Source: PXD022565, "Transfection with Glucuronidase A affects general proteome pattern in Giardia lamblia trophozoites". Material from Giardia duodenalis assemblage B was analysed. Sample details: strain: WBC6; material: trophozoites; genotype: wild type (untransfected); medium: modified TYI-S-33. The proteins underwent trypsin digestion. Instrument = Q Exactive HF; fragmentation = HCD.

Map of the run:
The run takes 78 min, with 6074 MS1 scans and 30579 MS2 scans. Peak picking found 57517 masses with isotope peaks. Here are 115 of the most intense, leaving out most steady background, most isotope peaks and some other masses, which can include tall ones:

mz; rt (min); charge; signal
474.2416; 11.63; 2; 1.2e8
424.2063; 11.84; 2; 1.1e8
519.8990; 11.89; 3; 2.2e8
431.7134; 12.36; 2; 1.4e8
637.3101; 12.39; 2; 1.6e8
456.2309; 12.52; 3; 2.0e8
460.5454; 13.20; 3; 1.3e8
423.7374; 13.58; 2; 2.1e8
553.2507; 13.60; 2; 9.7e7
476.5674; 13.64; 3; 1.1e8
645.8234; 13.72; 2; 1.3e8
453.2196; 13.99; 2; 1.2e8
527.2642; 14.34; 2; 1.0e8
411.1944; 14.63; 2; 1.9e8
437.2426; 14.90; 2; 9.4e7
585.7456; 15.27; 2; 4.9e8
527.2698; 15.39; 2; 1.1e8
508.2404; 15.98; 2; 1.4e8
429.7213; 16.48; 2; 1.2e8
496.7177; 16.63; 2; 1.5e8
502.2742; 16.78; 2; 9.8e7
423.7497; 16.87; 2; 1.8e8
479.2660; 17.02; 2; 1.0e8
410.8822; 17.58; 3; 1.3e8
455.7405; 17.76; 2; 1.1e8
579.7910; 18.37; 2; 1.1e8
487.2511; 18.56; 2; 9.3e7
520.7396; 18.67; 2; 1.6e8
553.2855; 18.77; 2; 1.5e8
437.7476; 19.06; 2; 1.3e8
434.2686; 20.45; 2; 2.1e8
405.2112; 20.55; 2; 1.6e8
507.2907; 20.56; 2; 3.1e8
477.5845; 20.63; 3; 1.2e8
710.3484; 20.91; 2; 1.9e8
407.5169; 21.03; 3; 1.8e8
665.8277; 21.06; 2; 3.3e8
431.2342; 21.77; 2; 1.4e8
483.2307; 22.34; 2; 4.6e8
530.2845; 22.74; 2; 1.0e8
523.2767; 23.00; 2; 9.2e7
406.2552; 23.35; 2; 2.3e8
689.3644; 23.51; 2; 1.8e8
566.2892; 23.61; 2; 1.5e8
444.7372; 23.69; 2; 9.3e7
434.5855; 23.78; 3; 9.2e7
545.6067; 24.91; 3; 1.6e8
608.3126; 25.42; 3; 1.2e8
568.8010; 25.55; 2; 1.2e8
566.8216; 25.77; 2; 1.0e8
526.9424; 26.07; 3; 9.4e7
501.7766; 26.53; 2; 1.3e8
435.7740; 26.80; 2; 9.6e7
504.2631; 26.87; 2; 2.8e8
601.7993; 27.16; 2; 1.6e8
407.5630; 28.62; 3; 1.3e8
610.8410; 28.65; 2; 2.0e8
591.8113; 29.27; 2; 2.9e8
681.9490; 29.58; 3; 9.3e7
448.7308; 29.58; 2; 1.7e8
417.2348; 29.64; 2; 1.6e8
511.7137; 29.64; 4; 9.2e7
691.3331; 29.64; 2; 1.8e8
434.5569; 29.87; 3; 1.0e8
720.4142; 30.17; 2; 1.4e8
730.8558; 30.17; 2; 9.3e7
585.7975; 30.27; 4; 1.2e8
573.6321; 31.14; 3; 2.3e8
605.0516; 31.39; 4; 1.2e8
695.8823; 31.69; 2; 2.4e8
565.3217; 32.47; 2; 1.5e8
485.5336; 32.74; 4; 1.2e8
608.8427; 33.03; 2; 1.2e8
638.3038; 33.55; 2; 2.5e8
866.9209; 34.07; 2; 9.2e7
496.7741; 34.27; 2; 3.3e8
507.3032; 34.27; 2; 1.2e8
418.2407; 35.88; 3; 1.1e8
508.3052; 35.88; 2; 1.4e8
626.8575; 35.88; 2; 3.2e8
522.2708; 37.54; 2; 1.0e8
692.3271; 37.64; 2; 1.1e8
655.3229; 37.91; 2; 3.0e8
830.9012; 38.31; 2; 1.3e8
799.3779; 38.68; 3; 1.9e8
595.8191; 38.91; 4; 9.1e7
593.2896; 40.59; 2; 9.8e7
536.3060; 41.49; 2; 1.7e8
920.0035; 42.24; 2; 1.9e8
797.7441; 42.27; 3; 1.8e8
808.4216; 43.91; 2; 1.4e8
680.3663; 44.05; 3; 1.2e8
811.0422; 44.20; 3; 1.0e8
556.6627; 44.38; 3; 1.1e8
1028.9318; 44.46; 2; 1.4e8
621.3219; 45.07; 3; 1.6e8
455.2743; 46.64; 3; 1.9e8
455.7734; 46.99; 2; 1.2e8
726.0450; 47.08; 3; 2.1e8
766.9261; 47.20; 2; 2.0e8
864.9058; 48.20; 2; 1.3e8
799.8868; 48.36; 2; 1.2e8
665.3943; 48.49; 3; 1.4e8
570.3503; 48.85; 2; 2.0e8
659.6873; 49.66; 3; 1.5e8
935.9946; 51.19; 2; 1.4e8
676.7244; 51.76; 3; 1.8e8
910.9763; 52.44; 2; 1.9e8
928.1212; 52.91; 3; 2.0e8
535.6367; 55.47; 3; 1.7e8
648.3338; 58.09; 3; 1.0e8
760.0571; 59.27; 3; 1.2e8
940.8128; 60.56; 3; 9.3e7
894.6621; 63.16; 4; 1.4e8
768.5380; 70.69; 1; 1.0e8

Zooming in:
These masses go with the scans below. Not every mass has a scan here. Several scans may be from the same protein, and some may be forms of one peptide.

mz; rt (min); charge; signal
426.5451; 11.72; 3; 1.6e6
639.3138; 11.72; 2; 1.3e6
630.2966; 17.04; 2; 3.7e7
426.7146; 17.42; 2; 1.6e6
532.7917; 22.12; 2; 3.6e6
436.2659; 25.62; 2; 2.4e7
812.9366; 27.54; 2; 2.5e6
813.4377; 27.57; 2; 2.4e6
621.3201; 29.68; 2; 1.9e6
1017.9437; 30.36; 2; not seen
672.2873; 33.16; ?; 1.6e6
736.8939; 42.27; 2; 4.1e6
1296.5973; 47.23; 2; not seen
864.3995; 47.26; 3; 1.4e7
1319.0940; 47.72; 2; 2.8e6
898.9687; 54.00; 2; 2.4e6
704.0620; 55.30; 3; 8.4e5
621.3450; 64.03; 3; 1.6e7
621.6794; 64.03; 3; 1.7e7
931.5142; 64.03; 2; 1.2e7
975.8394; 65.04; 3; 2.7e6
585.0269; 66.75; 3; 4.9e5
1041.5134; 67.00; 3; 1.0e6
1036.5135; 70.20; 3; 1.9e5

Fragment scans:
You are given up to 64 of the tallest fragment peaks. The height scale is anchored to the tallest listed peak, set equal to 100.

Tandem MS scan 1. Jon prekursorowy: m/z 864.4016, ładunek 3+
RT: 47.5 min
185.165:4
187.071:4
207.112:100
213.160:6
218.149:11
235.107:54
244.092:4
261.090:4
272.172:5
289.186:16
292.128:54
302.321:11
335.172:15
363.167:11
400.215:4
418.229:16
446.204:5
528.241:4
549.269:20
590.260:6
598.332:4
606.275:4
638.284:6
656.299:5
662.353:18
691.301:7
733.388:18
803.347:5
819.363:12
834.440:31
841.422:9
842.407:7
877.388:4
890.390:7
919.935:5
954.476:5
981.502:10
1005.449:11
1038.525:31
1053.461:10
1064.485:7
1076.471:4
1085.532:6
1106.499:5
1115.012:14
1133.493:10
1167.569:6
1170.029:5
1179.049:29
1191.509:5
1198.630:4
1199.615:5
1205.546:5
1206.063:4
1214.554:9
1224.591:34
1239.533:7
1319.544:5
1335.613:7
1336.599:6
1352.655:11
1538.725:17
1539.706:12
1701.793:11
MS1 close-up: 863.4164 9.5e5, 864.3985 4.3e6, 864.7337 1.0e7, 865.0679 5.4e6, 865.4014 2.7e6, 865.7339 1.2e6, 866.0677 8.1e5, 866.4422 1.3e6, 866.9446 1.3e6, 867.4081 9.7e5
Interpretation: YAGATTTSHYWQGEGFTALMEAAK
Conf.: almost certain
Fragment matches:
187.071: internal GE
207.112: a2
218.149: y2
235.107: b2
244.092: internal GEG
261.090: internal ME
289.186: y3
292.128: b3
335.172: a4
363.167: b4
400.215: y4-H2O
418.229: y4
446.204: b5-H2O
549.269: y5
662.353: y6
733.388: y7
834.440: y8
890.390: b9
919.935: y16++
981.502: y9
1005.449: y18-NH3++
1038.525: y10
1053.461: b10
1064.485: y19++
1106.499: y20-NH3++
1115.012: y20++
1167.569: y11
1170.029: y22-H2O++
1179.049: y22++
1205.546: y23-H2O++
1214.554: y23++
1224.591: y12
1239.533: b11
1335.613: y13-NH3
1352.655: y13
1538.725: y14
1701.793: y15

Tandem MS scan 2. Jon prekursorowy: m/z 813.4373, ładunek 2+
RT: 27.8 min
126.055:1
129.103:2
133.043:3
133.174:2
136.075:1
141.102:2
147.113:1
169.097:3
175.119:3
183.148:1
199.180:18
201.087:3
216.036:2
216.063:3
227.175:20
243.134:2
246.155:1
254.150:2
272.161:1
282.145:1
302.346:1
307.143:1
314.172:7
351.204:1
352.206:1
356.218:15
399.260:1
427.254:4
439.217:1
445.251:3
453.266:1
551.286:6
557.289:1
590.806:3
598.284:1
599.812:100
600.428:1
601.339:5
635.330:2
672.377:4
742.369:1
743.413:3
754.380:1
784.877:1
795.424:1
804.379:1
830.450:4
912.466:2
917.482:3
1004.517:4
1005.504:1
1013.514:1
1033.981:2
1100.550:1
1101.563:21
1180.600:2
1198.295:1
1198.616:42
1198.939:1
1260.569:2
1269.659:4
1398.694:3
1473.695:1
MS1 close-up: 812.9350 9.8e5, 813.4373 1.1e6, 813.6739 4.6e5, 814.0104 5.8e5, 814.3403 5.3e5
Interpretation: ILEAPPSSSAAGVAQAR with an M+1 precursor
Conf.: almost certain
Fragment matches:
141.102: internal AP-CO
169.097: internal AP
175.119: y1
199.180: a2
201.087: internal EA
227.175: b2
243.134: internal LE
246.155: y2
282.145: internal PPS
314.172: internal LEA
356.218: b3
399.260: a4
427.254: b4
445.251: y4
551.286: y12++
590.806: y13-H2O++
599.812: y13++
601.339: y6
635.330: y14++
672.377: y7
743.413: y8
795.424: b8
830.450: y9
917.482: y10
1004.517: y11
1101.563: y12
1198.616: y13
1269.659: y14
1398.694: y15

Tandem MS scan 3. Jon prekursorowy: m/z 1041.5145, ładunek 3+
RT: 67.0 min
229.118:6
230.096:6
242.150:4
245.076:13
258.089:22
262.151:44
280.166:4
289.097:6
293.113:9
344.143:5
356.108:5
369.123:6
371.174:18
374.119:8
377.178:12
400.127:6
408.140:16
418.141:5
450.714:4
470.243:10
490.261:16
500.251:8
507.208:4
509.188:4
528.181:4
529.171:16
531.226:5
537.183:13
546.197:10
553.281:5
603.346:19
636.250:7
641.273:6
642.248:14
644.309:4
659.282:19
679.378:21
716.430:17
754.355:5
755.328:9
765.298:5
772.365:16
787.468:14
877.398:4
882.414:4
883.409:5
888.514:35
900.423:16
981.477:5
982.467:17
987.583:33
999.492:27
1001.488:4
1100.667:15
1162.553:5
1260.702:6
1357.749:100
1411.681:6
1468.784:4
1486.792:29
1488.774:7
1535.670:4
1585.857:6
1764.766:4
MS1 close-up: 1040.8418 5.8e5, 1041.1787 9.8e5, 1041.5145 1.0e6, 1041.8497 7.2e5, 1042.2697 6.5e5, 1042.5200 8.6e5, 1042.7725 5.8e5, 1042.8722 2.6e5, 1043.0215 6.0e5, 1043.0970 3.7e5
Interpretation: QC(cam)QEILQVYEDEVEPC(cam)IVTALILDSR with an M+2 precursor
Conf.: almost certain
Fragment matches:
229.118: internal EV
230.096: internal PC(cam)-CO
242.150: internal LQ
245.076: internal ED
258.089: internal PC(cam)
262.151: y2
289.097: b2
293.113: internal YE
344.143: internal DEV
356.108: internal EDE-H2O
371.174: internal PC(cam)I
374.119: internal EDE
377.178: y3
400.127: b3-NH3
408.140: internal YED
418.141: internal C(cam)QE
470.243: internal PC(cam)IV
490.261: y4
507.208: internal VYED
528.181: b4-H2O
529.171: b4-NH3
531.226: internal C(cam)QEI
537.183: internal YEDE
546.197: b4
603.346: y5
641.273: b5-H2O
642.248: b5-NH3
659.282: b5
679.378: y12++
716.430: y6
754.355: b6-H2O
772.365: b6
787.468: y7
882.414: b7-H2O
888.514: y8
900.423: b7
981.477: b8-H2O
982.467: b8-NH3
987.583: y9
999.492: b8
1100.667: y10
1162.553: b9
1260.702: y11
1357.749: y12
1468.784: y13-H2O
1486.792: y13
1535.670: b12
1585.857: y14

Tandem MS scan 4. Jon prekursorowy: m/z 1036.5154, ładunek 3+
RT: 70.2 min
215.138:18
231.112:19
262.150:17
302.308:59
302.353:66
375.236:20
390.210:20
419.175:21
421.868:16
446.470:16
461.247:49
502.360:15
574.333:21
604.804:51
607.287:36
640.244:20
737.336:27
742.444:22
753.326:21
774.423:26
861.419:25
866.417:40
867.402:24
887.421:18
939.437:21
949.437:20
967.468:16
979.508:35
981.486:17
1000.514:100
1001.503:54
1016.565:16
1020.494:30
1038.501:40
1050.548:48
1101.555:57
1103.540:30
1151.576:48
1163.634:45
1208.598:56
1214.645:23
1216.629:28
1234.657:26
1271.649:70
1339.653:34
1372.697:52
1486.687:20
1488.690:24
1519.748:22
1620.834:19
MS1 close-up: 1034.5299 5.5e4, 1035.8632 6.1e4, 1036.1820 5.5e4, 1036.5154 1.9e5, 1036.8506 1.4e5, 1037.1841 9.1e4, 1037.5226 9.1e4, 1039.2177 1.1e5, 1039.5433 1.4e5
Interpretation: MYLQAPTQDPDN(deam)VVEAVALAEYILAQSR with an M+1 precursor
Conf.: more likely than not
Other contenders: MYLQAPTQ(deam)DPDNVVEAVALAEYILAQSR with an M+1 precursor (less likely); MYLQAPTQDPDNVVEAVALAEYILAQSR with an M+2 precursor (less likely)
A deamidated peptide is hard to tell from a heavier isotope of the unmodified one.
Fragment matches (best match):
262.150: y2
390.210: y3
461.247: y4
574.333: y5
607.287: b5
979.508: y8
1050.548: y9
1151.576: y21++
1163.634: y10
1234.657: y11

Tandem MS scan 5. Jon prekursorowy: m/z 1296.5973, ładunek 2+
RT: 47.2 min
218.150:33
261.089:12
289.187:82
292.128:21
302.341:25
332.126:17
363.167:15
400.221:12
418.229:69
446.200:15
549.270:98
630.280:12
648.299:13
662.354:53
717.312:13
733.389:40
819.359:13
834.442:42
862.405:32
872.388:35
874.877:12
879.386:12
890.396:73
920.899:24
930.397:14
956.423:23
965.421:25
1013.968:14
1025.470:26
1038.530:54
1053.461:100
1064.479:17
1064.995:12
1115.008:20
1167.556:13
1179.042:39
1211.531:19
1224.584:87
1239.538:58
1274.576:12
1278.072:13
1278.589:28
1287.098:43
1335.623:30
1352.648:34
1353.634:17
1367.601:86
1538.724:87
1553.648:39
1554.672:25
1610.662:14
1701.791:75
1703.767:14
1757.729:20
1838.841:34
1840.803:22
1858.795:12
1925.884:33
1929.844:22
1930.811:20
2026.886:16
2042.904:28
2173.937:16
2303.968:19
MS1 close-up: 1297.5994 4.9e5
Interpretation: YAGATTTSHYWQGEGFTALMEAAK with an M+1 precursor
Conf.: almost certain
Fragment matches:
218.150: y2
261.089: internal ME
289.187: y3
292.128: b3
332.126: internal MEA
363.167: b4
400.221: y4-H2O
418.229: y4
446.200: b5-H2O
549.270: y5
648.299: b7-H2O
662.354: y6
733.389: y7
834.442: y8
862.405: a9
872.388: b9-H2O
879.386: b16++
890.396: b9
920.899: b17-H2O++
956.423: b18-H2O++
965.421: b18++
1013.968: y18++
1025.470: a10
1038.530: y10
1053.461: b10
1064.479: y19++
1115.008: y20++
1167.556: y11
1179.042: y22++
1224.584: y12
1239.538: b11
1287.098: p-H2O++
1335.623: y13-NH3
1352.648: y13
1367.601: b12
1538.724: y14
1553.648: b14
1610.662: b15
1701.791: y15
1757.729: b16
1838.841: y16
1840.803: b17-H2O
1858.795: b17
1925.884: y17
1929.844: b18
2042.904: b19
2173.937: b20

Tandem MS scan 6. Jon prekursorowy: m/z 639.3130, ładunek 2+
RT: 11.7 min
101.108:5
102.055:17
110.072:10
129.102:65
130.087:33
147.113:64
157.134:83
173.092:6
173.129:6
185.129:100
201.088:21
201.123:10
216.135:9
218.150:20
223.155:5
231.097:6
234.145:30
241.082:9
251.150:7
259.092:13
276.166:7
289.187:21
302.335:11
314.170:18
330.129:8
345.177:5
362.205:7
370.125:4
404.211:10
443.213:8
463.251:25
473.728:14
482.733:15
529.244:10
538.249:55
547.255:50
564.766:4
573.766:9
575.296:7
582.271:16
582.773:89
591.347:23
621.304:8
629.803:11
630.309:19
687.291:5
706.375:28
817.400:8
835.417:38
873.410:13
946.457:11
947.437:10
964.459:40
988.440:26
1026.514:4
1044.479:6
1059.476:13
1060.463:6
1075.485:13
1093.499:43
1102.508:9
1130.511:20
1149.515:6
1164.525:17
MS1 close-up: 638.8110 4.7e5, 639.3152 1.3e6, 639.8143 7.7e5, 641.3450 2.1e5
Interpretation: LAEEEDKTQSK
Conf.: almost certain
Fragment matches:
101.108: Imm-K
102.055: Imm-E
129.102: y1-H2O
130.087: y1-NH3
147.113: y1
157.134: a2
173.092: internal AE-CO
185.129: b2
201.088: internal AE
216.135: y2-H2O
231.097: internal EE-CO
234.145: y2
241.082: internal EE-H2O
259.092: internal EE
314.170: b3
330.129: internal AEE
345.177: y3-NH3
362.205: y3
443.213: b4
463.251: y4
473.728: y8-H2O++
482.733: y8++
538.249: y9-H2O++
547.255: y9++
573.766: y10-H2O++
582.773: y10++
591.347: y5
630.309: p-H2O++
687.291: b6
706.375: y6
817.400: y7-H2O
835.417: y7
946.457: y8-H2O
947.437: y8-NH3
964.459: y8
1044.479: b9
1075.485: y9-H2O
1093.499: y9

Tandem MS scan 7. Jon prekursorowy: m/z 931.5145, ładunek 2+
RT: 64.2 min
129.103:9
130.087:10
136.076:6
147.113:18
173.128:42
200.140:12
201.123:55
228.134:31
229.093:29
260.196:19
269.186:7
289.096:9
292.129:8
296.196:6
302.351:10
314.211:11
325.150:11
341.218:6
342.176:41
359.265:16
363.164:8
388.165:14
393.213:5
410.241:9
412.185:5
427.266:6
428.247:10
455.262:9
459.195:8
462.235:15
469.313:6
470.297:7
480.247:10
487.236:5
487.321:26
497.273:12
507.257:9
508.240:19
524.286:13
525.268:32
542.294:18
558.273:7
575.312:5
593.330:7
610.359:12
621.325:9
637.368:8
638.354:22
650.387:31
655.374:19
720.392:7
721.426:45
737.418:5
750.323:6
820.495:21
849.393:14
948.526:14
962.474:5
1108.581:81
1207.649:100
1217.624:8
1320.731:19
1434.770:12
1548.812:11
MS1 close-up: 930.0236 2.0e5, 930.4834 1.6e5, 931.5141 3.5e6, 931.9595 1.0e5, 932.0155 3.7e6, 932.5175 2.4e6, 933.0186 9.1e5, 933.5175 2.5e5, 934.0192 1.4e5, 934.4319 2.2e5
Interpretation: SLLNNIVC(cam)QVAYQVIK
Conf.: almost certain
Fragment matches:
129.103: y1-H2O
130.087: y1-NH3
136.076: Imm-Y
147.113: y1
173.128: a2
200.140: internal LN-CO
201.123: b2
228.134: internal LN
229.093: internal NN
260.196: y2
289.096: internal C(cam)Q
292.129: internal YQ
296.196: b3-H2O
314.211: b3
341.218: internal LLN
342.176: internal LNN
359.265: y3
363.164: internal AYQ
388.165: internal VC(cam)Q
410.241: b4-H2O
428.247: b4
455.262: internal LLNN
462.235: internal QVAY
469.313: y4-H2O
470.297: y4-NH3
487.236: internal NIVC(cam)
487.321: y4
524.286: b5-H2O
525.268: b5-NH3
542.294: b5
637.368: b6-H2O
638.354: b6-NH3
650.387: y5
655.374: b6
721.426: y6
737.418: b7-NH3
820.495: y7
1108.581: y9
1207.649: y10
1320.731: y11
1434.770: y12
1548.812: y13

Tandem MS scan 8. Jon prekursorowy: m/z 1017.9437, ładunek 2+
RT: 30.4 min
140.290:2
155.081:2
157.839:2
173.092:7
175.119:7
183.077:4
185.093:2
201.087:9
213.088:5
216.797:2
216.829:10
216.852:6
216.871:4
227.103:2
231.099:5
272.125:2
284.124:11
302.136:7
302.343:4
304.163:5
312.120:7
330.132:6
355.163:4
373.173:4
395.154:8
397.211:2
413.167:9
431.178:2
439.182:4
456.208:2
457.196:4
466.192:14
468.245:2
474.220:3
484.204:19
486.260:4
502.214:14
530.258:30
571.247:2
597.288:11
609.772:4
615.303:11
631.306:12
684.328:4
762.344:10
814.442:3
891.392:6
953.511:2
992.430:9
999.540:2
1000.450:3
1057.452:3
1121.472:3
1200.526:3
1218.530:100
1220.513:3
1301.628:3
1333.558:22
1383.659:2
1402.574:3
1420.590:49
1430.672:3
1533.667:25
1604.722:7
Interpretation: EAETALSDPETEMTPEER
Conf.: almost certain
Fragment matches:
173.092: a2
175.119: y1
183.077: b2-H2O
185.093: internal DP-CO
201.087: b2
213.088: internal DP
227.103: internal PE
231.099: internal ET
302.136: a3
304.163: y2
312.120: b3-H2O
330.132: b3
373.173: internal AETA
413.167: b4-H2O
431.178: b4
457.196: internal PETE
474.220: a5
484.204: b5-H2O
502.214: b5
530.258: y4
597.288: b6-H2O
609.772: y10++
615.303: b6
631.306: y5
684.328: b7-H2O
762.344: y6
891.392: y7
992.430: y8
1121.472: y9
1200.526: y10-H2O
1218.530: y10
1333.558: y11
1402.574: y12-H2O
1420.590: y12
1533.667: y13
1604.722: y14

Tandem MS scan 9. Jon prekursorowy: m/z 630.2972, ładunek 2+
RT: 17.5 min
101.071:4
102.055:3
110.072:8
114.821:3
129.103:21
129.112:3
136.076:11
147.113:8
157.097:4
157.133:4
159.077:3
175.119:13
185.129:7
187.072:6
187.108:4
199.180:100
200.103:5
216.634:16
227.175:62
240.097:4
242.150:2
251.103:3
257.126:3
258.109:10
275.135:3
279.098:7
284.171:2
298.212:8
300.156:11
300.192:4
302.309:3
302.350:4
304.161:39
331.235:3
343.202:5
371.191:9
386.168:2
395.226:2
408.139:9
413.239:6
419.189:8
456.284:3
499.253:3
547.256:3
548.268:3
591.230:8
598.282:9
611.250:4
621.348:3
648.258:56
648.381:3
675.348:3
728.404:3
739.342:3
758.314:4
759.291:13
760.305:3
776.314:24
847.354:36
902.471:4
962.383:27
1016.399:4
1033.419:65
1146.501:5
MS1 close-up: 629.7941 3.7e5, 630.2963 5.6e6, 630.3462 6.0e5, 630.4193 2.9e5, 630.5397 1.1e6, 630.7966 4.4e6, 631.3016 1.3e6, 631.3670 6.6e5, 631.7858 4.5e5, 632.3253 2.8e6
Interpretation: LLADAQGGDDER
Conf.: almost certain
Fragment matches:
101.071: Imm-Q
102.055: Imm-E
129.112: Imm-R
157.133: internal LA-CO
159.077: internal AD-CO
175.119: y1
185.129: internal LA
187.072: internal AD
199.180: a2
200.103: internal AQ
227.175: b2
257.126: internal AQG
258.109: internal ADA
298.212: b3
300.156: internal LAD
304.161: y2
371.191: internal LADA
386.168: internal ADAQ
395.226: b4-H2O
413.239: b4
419.189: y3
648.258: y6
759.291: y7-NH3
776.314: y7
847.354: y8
962.383: y9
1016.399: y10-NH3
1033.419: y10
1146.501: y11

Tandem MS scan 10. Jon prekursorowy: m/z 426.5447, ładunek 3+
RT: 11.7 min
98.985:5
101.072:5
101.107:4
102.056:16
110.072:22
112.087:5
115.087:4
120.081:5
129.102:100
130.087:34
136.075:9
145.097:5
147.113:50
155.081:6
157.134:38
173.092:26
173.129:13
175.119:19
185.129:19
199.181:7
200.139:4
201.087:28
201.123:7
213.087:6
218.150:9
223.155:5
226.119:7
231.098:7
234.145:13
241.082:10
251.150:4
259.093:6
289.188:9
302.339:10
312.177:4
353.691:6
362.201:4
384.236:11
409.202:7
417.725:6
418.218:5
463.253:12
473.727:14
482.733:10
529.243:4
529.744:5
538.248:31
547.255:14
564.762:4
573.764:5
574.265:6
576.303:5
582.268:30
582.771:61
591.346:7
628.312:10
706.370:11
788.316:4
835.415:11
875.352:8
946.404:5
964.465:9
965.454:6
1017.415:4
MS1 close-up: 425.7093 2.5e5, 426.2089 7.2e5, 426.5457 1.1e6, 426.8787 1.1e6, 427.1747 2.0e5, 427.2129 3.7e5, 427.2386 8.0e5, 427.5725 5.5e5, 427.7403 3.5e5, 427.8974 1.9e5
Same neutral mass as scan 6, at another charge and at about the same time. Recurring here: that scan's y4, y5, y6, y7, y8, y8++, y9++ and y10++.
Interpretation: LAEEEDKTQSK
Conf.: almost certain
Fragment matches:
101.072: Imm-Q
101.107: Imm-K
102.056: Imm-E
129.102: y1-H2O
130.087: y1-NH3
147.113: y1
157.134: a2
173.092: y3-NH3++
185.129: b2
201.087: internal AE
231.098: internal EE-CO
234.145: y2
241.082: internal EE-H2O
259.093: internal EE
353.691: y6++
362.201: y3
409.202: y7-H2O++
418.218: y7++
463.253: y4
473.727: y8-H2O++
482.733: y8++
538.248: y9-H2O++
547.255: y9++
573.764: y10-H2O++
574.265: y10-NH3++
582.771: y10++
591.346: y5
706.370: y6
835.415: y7
964.465: y8

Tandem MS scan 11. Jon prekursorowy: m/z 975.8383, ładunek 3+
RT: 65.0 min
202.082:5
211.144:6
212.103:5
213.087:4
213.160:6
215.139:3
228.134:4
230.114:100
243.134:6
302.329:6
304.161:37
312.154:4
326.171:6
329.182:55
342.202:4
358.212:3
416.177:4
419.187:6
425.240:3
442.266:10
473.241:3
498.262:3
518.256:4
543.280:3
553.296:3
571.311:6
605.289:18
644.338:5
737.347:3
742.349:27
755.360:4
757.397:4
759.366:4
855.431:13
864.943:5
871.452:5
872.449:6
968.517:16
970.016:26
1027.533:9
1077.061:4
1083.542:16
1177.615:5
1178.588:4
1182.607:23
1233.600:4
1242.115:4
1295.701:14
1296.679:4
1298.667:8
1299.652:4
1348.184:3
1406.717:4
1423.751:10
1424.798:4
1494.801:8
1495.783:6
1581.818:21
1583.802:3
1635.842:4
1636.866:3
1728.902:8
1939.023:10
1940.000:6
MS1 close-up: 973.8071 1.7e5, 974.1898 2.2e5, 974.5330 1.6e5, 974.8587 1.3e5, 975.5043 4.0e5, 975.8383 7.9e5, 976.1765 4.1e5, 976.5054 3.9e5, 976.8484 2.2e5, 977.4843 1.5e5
Interpretation: TQVLESNVDPLFSAQIVDLLHSVDER with an M+1 precursor
Conf.: almost certain
Fragment matches:
202.082: internal SN
211.144: internal PL
212.103: b2-H2O
213.087: b2-NH3
213.160: internal VL
215.139: internal LE-CO
228.134: internal QV
230.114: b2
243.134: internal LE
304.161: y2
312.154: b3-NH3
326.171: internal DPL
329.182: b3
342.202: internal VLE
358.212: internal PLF
416.177: internal SNVD
419.187: y3
425.240: b4-NH3
442.266: b4
473.241: internal DPLF
518.256: y4
553.296: b5-H2O
571.311: b5
605.289: y5
644.338: internal PLFSAQ
742.349: y6
755.360: b7-NH3
855.431: y7
864.943: y15++
871.452: b8
872.449: b8 M+1
968.517: y8
970.016: y17++
1027.533: y18++
1077.061: y19++
1083.542: b10
1177.615: y21++
1178.588: b11-H2O
1182.607: y10
1233.600: y22-NH3++
1242.115: y22++
1295.701: y11
1298.667: y23++
1348.184: y24++
1406.717: y12-NH3
1423.751: y12
1494.801: y13
1581.818: y14
1728.902: y15
1939.023: y17

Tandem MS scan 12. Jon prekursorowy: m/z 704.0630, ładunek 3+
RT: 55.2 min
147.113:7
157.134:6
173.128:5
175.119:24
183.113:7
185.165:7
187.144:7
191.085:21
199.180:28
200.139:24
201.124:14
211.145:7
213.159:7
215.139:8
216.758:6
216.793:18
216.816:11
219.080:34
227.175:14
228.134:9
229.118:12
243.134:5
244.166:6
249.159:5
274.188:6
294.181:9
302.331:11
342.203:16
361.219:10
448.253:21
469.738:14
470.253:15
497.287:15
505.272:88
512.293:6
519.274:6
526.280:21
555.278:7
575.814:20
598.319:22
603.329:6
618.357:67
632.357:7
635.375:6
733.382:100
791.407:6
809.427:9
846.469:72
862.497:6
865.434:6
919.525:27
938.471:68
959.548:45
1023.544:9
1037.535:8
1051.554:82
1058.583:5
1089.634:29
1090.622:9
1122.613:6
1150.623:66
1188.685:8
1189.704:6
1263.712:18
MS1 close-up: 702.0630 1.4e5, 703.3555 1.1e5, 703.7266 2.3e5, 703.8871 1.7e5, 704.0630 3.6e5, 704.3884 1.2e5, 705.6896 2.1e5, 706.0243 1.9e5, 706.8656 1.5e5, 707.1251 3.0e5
Interpretation: IFVHPSGAELVLIDLGSSVR with an M+1 precursor
Conf.: almost certain
Fragment matches:
175.119: y1
185.165: internal LV-CO
199.180: internal LI-CO
201.124: internal ID-CO
213.159: internal LV
215.139: internal EL-CO
227.175: internal LI
229.118: internal ID
243.134: internal EL
274.188: y2
342.203: internal ELV
361.219: y3
448.253: y4
469.738: b9++
497.287: b4
505.272: y5
526.280: b10++
555.278: internal PSGAEL
575.814: b11++
618.357: y6
632.357: b12++
733.382: y7
809.427: b8
846.469: y8
938.471: b9
959.548: y9
1051.554: b10
1150.623: b11
1263.712: b12

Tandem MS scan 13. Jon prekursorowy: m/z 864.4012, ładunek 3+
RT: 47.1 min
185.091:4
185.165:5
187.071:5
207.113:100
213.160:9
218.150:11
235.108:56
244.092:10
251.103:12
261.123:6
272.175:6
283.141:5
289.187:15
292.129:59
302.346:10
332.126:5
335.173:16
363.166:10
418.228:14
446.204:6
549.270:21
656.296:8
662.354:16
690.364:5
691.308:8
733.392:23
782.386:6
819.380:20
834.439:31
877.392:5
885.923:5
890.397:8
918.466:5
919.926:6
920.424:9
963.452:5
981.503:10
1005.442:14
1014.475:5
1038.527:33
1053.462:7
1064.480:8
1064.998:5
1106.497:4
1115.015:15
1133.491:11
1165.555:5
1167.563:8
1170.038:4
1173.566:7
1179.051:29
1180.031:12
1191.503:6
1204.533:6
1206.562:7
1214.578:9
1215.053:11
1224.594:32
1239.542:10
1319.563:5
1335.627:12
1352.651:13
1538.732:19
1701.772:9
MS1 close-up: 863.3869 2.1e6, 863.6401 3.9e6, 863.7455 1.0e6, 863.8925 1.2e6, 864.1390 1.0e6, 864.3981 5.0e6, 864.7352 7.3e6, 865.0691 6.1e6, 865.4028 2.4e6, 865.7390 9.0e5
The same precursor as scan 1 and at about the same time. Shared peaks include scan 1's y10, y11, y12, y13, y14, y16++, y20++ and y22++.
Interpretation: YAGATTTSHYWQGEGFTALMEAAK
Conf.: almost certain
Fragment matches:
187.071: internal GE
207.113: a2
218.150: y2
235.108: b2
244.092: internal GEG
289.187: y3
292.129: b3
332.126: internal MEA
335.173: a4
363.166: b4
418.228: y4
446.204: b5-H2O
549.270: y5
662.354: y6
733.392: y7
834.439: y8
890.397: b9
919.926: y16++
920.424: y16++ M+1
963.452: y17++
981.503: y9
1038.527: y10
1053.462: b10
1106.497: y20-NH3++
1115.015: y20++
1167.563: y11
1170.038: y22-H2O++
1179.051: y22++
1224.594: y12
1239.542: b11
1335.627: y13-NH3
1352.651: y13
1538.732: y14

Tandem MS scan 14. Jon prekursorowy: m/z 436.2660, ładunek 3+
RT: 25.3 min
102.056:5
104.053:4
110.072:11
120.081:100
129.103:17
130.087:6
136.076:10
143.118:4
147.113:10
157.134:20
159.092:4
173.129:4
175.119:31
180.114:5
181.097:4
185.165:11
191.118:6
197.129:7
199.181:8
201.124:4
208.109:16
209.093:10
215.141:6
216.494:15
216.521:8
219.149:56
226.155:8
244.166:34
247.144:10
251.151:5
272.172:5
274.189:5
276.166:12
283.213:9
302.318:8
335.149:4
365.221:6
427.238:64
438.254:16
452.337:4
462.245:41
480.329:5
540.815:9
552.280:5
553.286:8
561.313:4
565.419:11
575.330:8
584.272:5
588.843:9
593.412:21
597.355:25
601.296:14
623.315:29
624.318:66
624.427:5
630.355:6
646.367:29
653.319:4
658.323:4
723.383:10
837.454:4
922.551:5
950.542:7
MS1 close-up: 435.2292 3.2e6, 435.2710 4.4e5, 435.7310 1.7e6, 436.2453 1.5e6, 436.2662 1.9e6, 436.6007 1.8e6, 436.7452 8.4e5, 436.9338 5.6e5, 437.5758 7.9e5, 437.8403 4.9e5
Interpretation: ILRPIINNEPK
Conf.: almost certain
Fragment matches:
102.056: Imm-E
129.103: y1-H2O
130.087: y1-NH3
147.113: y1
199.181: a2
226.155: y2-H2O
244.166: y2
452.337: a4
480.329: b4
540.815: y9++
565.419: a5
584.272: y5-NH3
588.843: y10-NH3++
593.412: b5
597.355: y10++
601.296: y5

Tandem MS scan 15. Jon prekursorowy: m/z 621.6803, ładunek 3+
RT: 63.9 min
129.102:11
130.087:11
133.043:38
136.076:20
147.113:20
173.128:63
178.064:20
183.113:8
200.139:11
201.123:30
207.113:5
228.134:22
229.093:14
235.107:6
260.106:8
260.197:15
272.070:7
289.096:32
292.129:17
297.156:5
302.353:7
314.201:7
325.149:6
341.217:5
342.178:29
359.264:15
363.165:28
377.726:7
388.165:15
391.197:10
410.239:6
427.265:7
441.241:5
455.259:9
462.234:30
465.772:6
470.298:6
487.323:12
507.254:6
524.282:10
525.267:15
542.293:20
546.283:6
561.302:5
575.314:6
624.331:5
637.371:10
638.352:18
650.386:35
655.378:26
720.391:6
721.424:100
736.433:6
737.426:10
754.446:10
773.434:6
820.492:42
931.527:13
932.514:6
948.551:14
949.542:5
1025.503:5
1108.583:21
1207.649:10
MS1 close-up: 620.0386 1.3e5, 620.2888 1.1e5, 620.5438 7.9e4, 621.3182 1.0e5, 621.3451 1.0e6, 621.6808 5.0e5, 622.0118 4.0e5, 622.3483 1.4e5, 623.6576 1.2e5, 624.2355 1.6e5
Interpretation: SLLNNIVC(cam)QVAYQVIK with an M+1 precursor
Conf.: almost certain
Fragment matches:
129.102: y1-H2O
130.087: y1-NH3
133.043: Imm-C(cam)
136.076: Imm-Y
147.113: y1
173.128: a2
183.113: b2-H2O
200.139: internal LN-CO
201.123: b2
207.113: internal AY-CO
228.134: internal LN
229.093: internal NN
235.107: internal AY
260.106: internal VC(cam)
260.197: y2
289.096: internal C(cam)Q
292.129: internal YQ
341.217: internal LLN
342.178: internal LNN
359.264: y3
363.165: internal AYQ
388.165: internal VC(cam)Q
391.197: internal YQV
410.239: b4-H2O
455.259: internal LLNN
462.234: internal QVAY
470.298: y4-NH3
487.323: y4
524.282: b5-H2O
525.267: b5-NH3
542.293: b5
546.283: y9-NH3++
637.371: b6-H2O
638.352: b6-NH3
650.386: y5
655.378: b6
721.424: y6
736.433: b7-H2O
737.426: b7-NH3
754.446: b7
820.492: y7
931.527: y8-NH3
948.551: y8
1025.503: b9-NH3
1108.583: y9
1207.649: y10

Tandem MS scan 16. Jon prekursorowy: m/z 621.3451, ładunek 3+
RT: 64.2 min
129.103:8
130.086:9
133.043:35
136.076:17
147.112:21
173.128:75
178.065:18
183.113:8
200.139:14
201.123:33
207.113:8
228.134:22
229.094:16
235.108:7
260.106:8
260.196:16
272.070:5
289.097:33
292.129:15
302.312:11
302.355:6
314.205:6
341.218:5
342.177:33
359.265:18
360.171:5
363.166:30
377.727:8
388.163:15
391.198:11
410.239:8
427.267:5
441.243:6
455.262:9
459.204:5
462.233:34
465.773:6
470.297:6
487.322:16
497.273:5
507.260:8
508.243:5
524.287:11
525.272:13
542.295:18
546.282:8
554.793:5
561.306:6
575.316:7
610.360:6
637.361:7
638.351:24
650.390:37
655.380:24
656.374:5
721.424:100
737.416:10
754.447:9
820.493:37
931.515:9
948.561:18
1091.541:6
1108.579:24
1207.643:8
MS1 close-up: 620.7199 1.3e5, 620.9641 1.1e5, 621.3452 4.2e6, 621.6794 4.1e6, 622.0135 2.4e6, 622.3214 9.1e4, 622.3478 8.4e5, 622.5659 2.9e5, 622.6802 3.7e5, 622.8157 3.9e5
Same neutral mass as scan 7, in a different charge state and at about the same time. The peaks in common include scan 7's y2, y3, y4, y5, y6, y7, y9 and y10.
Interpretation: SLLNNIVC(cam)QVAYQVIK
Conf.: almost certain
Fragment matches:
129.103: y1-H2O
130.086: y1-NH3
133.043: Imm-C(cam)
136.076: Imm-Y
147.112: y1
173.128: a2
183.113: b2-H2O
200.139: internal LN-CO
201.123: b2
207.113: internal AY-CO
228.134: internal LN
229.094: internal NN
235.108: internal AY
260.106: internal VC(cam)
260.196: y2
289.097: internal C(cam)Q
292.129: internal YQ
314.205: b3
341.218: internal LLN
342.177: internal LNN
359.265: y3
363.166: internal AYQ
388.163: internal VC(cam)Q
391.198: internal YQV
410.239: b4-H2O
441.243: internal NNIV
455.262: internal LLNN
459.204: internal C(cam)QVA
462.233: internal QVAY
470.297: y4-NH3
487.322: y4
524.287: b5-H2O
525.272: b5-NH3
542.295: b5
546.282: y9-NH3++
554.793: y9++
637.361: b6-H2O
638.351: b6-NH3
650.390: y5
655.380: b6
721.424: y6
737.416: b7-NH3
754.447: b7
820.493: y7
931.515: y8-NH3
948.561: y8
1091.541: y9-NH3
1108.579: y9
1207.643: y10

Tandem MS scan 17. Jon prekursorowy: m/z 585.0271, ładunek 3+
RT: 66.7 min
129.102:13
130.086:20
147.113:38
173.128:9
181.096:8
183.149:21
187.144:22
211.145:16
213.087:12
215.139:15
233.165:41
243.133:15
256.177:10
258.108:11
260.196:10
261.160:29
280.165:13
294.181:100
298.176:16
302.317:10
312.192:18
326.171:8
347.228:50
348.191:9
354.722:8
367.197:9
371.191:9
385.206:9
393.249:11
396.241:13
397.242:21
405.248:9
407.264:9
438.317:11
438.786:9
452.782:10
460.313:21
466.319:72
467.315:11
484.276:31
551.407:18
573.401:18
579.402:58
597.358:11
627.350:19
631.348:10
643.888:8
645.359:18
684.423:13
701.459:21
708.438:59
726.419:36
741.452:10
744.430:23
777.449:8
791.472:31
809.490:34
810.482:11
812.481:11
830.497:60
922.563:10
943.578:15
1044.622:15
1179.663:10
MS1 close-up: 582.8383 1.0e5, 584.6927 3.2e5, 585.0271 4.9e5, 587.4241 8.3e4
Interpretation: RVPIIETLEQLLSIK with an M+1 precursor
Conf.: almost certain
Fragment matches:
129.102: y1-H2O
130.086: y1-NH3
147.113: y1
183.149: internal PI-CO
187.144: internal TL-CO
211.145: internal PI
215.139: internal TL
243.133: internal IE
256.177: b2
258.108: internal EQ
260.196: y2
347.228: y3
354.722: b6++
371.191: internal LEQ
396.241: b7-H2O++
405.248: b7++
438.317: a4
452.782: b8-H2O++
460.313: y4
466.319: b4
484.276: internal LEQL
573.401: y5
579.402: b5
643.888: y11++
684.423: y6-NH3
701.459: y6
708.438: b6
791.472: b7-H2O
809.490: b7
812.481: y7-H2O
830.497: y7
922.563: b8
943.578: y8
1044.622: y9
1179.663: b10

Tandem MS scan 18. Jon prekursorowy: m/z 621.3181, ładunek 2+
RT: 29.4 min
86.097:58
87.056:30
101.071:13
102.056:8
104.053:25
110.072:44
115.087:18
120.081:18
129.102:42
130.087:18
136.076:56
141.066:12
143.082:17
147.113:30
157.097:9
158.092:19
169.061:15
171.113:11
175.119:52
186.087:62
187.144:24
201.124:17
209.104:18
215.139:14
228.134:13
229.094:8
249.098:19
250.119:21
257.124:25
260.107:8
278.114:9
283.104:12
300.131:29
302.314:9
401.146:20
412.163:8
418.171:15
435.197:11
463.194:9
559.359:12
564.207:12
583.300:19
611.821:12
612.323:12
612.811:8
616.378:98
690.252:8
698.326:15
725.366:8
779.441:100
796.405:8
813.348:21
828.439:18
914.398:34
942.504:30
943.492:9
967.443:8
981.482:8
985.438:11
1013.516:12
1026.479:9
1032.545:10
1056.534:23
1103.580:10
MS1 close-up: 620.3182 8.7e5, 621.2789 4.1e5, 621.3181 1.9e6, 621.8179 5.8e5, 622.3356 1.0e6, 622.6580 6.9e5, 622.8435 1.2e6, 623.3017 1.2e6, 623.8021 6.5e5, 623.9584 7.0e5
Interpretation: ANNYYGGTILR
Conf.: almost certain
Fragment matches:
86.097: Imm-L/I
87.056: Imm-N
136.076: Imm-Y
158.092: a2
169.061: b2-NH3
175.119: y1
186.087: b2
187.144: internal TI-CO
215.139: internal TI
229.094: internal NN
250.119: internal NY-CO
278.114: internal NY
283.104: b3-NH3
300.131: b3
435.197: a4
463.194: b4
559.359: y5
616.378: y6
779.441: y7
942.504: y8
Likely co-fragmented peptide: AANATDDFFNR, charge 2, m/z 621.28; its peaks: b2 143.082, b3 257.124, y4 583.300, y5 698.326, y6 813.348, y7 914.398, y8 985.438

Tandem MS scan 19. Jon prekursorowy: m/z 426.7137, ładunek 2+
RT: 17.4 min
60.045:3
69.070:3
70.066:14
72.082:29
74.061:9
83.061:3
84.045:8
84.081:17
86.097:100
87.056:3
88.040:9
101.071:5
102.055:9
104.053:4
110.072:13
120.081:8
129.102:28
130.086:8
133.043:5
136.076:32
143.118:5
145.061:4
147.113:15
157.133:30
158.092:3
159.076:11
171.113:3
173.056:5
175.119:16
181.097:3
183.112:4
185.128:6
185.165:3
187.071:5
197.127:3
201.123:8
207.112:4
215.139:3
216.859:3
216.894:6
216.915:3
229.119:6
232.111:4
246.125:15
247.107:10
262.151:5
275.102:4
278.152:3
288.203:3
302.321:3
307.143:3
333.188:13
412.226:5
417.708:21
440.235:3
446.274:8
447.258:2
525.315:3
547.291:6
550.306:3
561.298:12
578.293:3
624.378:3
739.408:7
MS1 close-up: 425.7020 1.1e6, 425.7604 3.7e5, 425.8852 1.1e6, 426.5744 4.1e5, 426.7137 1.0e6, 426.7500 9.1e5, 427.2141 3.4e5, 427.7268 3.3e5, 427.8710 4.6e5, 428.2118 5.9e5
Interpretation: QYDLASR
Conf.: almost certain
Fragment matches:
60.045: Imm-S
84.045: Imm-Q-NH3
86.097: Imm-L/I
88.040: Imm-D
101.071: a1
136.076: Imm-Y
158.092: y1-NH3
175.119: y1
262.151: y2
275.102: b2-NH3
333.188: y3
417.708: p-H2O++
446.274: y4
561.298: y5

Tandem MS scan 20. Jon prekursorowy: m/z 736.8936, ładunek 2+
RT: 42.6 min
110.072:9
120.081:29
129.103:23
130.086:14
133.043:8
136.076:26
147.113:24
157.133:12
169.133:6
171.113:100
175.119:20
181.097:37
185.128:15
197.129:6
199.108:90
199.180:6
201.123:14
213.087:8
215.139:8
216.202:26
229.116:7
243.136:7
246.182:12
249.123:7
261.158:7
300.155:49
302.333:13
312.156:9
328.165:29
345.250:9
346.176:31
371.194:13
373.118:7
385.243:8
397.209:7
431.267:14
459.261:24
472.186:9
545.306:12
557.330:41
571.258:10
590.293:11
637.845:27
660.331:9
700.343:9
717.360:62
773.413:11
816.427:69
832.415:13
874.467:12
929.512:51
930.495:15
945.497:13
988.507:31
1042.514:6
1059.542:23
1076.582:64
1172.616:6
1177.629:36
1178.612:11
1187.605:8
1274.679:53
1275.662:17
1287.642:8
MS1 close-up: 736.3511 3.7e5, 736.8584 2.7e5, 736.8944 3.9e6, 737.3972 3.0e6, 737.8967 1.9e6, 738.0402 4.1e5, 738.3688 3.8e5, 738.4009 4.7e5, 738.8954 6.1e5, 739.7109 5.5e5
Interpretation: PTPTFLVC(cam)PDVVK
Conf.: almost certain
Fragment matches:
120.081: Imm-F
129.103: y1-H2O
130.086: y1-NH3
133.043: Imm-C(cam)
147.113: y1
171.113: a2
181.097: b2-H2O
199.108: b2
213.087: internal PD
246.182: y2
249.123: internal TF
261.158: internal FL
312.156: internal PDV
328.165: internal PTF-H2O
345.250: y3
346.176: internal PTF
373.118: internal C(cam)PD
397.209: b4
459.261: internal PTFL
472.186: internal VC(cam)PD
557.330: y5
637.845: y11++
717.360: y6
816.427: y7
929.512: y8
1076.582: y9
1177.629: y10
1274.679: y11
Likely co-fragmented peptide: IADLANTIDELQR, charge 2, m/z 736.39; its peaks: y1 175.119, b2 185.128, b3 300.155, y4 545.306, y5 660.331, y6 773.413, y7 874.467, y8 988.507, y9 1059.542

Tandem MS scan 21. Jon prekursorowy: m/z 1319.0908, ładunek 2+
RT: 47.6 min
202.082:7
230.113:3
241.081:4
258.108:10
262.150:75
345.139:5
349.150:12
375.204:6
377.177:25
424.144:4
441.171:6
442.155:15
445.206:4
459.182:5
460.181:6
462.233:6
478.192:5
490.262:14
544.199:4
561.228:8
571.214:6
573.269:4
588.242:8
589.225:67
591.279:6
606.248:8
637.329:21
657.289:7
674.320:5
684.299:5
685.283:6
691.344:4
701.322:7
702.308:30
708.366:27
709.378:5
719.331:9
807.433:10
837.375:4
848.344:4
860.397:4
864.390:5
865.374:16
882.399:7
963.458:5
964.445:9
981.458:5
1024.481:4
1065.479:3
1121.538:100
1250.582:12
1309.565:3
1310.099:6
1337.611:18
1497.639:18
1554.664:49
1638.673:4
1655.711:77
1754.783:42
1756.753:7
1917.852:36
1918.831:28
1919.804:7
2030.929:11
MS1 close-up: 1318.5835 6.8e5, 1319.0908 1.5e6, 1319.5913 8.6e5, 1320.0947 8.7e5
Interpretation: none found
Some peaks fit a peptide that may have been co-isolated: QESNFLYVTGC(cam)SEPGC(cam)VAFIDSR, charge 2, m/z 1318.59; its peaks: b2 258.108, y2 262.150, b3 345.139, y3 377.177, b4 459.182, y4 490.262, b5 606.248, y5 637.329, y6 708.366, b6 719.331, y7 807.433, b7 882.399, y9 1024.481, y10 1121.538, y11 1250.582, y12 1337.611, y13 1497.639, y14 1554.664, y15 1655.711, y16 1754.783, y17 1917.852, y18 2030.929

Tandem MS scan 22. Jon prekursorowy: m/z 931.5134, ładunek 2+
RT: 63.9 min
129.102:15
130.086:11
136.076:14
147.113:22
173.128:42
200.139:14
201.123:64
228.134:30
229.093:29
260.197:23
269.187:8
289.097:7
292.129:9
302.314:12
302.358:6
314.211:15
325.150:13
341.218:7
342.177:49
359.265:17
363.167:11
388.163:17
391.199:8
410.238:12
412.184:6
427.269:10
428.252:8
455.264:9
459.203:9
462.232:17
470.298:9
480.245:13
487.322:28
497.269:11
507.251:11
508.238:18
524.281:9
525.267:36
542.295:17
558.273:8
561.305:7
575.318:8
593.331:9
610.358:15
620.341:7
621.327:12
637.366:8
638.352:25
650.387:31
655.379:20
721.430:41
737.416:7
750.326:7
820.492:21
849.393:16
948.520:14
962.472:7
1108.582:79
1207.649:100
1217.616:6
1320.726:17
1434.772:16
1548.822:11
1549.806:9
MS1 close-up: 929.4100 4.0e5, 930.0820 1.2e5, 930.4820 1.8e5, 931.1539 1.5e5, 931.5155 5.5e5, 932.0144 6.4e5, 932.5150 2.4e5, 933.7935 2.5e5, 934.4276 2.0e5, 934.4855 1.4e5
The same neutral mass as scan 16, at another charge and at about the same time. Recurring here: that scan's y2, y3, y4, y5, y6, y7, y9 and y10.
Interpretation: SLLNNIVC(cam)QVAYQVIK
Conf.: almost certain
Fragment matches:
129.102: y1-H2O
130.086: y1-NH3
136.076: Imm-Y
147.113: y1
173.128: a2
200.139: internal LN-CO
201.123: b2
228.134: internal LN
229.093: internal NN
260.197: y2
289.097: internal C(cam)Q
292.129: internal YQ
314.211: b3
341.218: internal LLN
342.177: internal LNN
359.265: y3
363.167: internal AYQ
388.163: internal VC(cam)Q
391.199: internal YQV
410.238: b4-H2O
428.252: b4
455.264: internal LLNN
459.203: internal C(cam)QVA
462.232: internal QVAY
470.298: y4-NH3
487.322: y4
524.281: b5-H2O
525.267: b5-NH3
542.295: b5
637.366: b6-H2O
638.352: b6-NH3
650.387: y5
655.379: b6
721.430: y6
737.416: b7-NH3
820.492: y7
1108.582: y9
1207.649: y10
1320.726: y11
1434.772: y12
1548.822: y13

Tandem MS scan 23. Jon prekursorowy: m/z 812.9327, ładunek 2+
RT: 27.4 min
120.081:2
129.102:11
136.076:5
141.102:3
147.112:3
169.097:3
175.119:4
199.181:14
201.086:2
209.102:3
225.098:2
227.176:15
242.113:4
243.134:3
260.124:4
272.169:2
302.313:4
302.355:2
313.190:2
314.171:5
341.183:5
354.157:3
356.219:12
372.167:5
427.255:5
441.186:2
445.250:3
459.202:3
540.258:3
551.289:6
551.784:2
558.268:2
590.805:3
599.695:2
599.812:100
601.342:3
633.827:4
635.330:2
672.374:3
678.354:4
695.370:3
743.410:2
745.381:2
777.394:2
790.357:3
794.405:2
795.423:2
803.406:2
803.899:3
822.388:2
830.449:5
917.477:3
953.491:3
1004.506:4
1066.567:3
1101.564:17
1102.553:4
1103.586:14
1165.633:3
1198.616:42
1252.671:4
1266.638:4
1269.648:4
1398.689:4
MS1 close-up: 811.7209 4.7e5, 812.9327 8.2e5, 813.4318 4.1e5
Interpretation: ILEAPPSSSAAGVAQAR
Conf.: almost certain
Fragment matches:
141.102: internal AP-CO
169.097: internal AP
175.119: y1
199.181: a2
201.086: internal EA
227.176: b2
243.134: internal LE
314.171: internal LEA
356.219: b3
427.255: b4
445.250: y4
551.289: y12++
590.805: y13-H2O++
599.812: y13++
601.342: y6
635.330: y14++
672.374: y7
743.410: y8
795.423: b8
830.449: y9
917.477: y10
953.491: b10
1004.506: y11
1101.564: y12
1198.616: y13
1269.648: y14
1398.689: y15
Likely co-fragmented peptide: AYHSVIASYKDEIK, charge 2, m/z 812.42; its peaks: y1 147.112, b3 372.167, b4 459.202, b5 558.268, y11 1252.671

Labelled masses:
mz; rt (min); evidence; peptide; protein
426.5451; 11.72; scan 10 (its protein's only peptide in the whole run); LAEEEDKTQSK; Uncharacterized protein (A0A132P016) (rests on one peptide)
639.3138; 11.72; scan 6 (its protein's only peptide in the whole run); LAEEEDKTQSK; Uncharacterized protein (A0A132P016) (rests on one peptide)
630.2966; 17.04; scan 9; LLADAQGGDDER; -
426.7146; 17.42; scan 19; QYDLASR; Translation initiation factor beta propellor-like domain-containing protein (A0A132NYV1)
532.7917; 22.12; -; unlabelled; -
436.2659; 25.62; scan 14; ILRPIINNEPK; Translation initiation factor beta propellor-like domain-containing protein (A0A132NYV1)
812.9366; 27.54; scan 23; ILEAPPSSSAAGVAQAR; -
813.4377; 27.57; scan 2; ILEAPPSSSAAGVAQAR with an M+1 precursor; -
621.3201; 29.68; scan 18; ANNYYGGTILR; Translation initiation factor beta propellor-like domain-containing protein (A0A132NYV1)
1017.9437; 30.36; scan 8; EAETALSDPETEMTPEER; -
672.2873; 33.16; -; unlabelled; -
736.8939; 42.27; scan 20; PTPTFLVC(cam)PDVVK; -
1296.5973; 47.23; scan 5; YAGATTTSHYWQGEGFTALMEAAK with an M+1 precursor; -
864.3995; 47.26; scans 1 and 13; YAGATTTSHYWQGEGFTALMEAAK; -
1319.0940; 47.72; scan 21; unlabelled; -
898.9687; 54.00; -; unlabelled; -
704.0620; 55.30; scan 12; IFVHPSGAELVLIDLGSSVR with an M+1 precursor; -
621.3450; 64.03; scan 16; SLLNNIVC(cam)QVAYQVIK; -
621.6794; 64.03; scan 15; SLLNNIVC(cam)QVAYQVIK with an M+1 precursor; -
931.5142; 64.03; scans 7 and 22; SLLNNIVC(cam)QVAYQVIK; -
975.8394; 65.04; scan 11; TQVLESNVDPLFSAQIVDLLHSVDER with an M+1 precursor; -
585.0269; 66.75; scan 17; RVPIIETLEQLLSIK with an M+1 precursor; -
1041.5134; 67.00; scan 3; QC(cam)QEILQVYEDEVEPC(cam)IVTALILDSR with an M+2 precursor; -
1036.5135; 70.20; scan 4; MYLQAPTQDPDN(deam)VVEAVALAEYILAQSR with an M+1 precursor (uncertain); -

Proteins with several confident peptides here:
- Scans 14, 18 and 19: 3 peptides of Translation initiation factor beta propellor-like domain-containing protein (QR46_0692, A0A132NYV1). These scans cover residues 158-164, 291-301 and 418-428 of its 528 residues.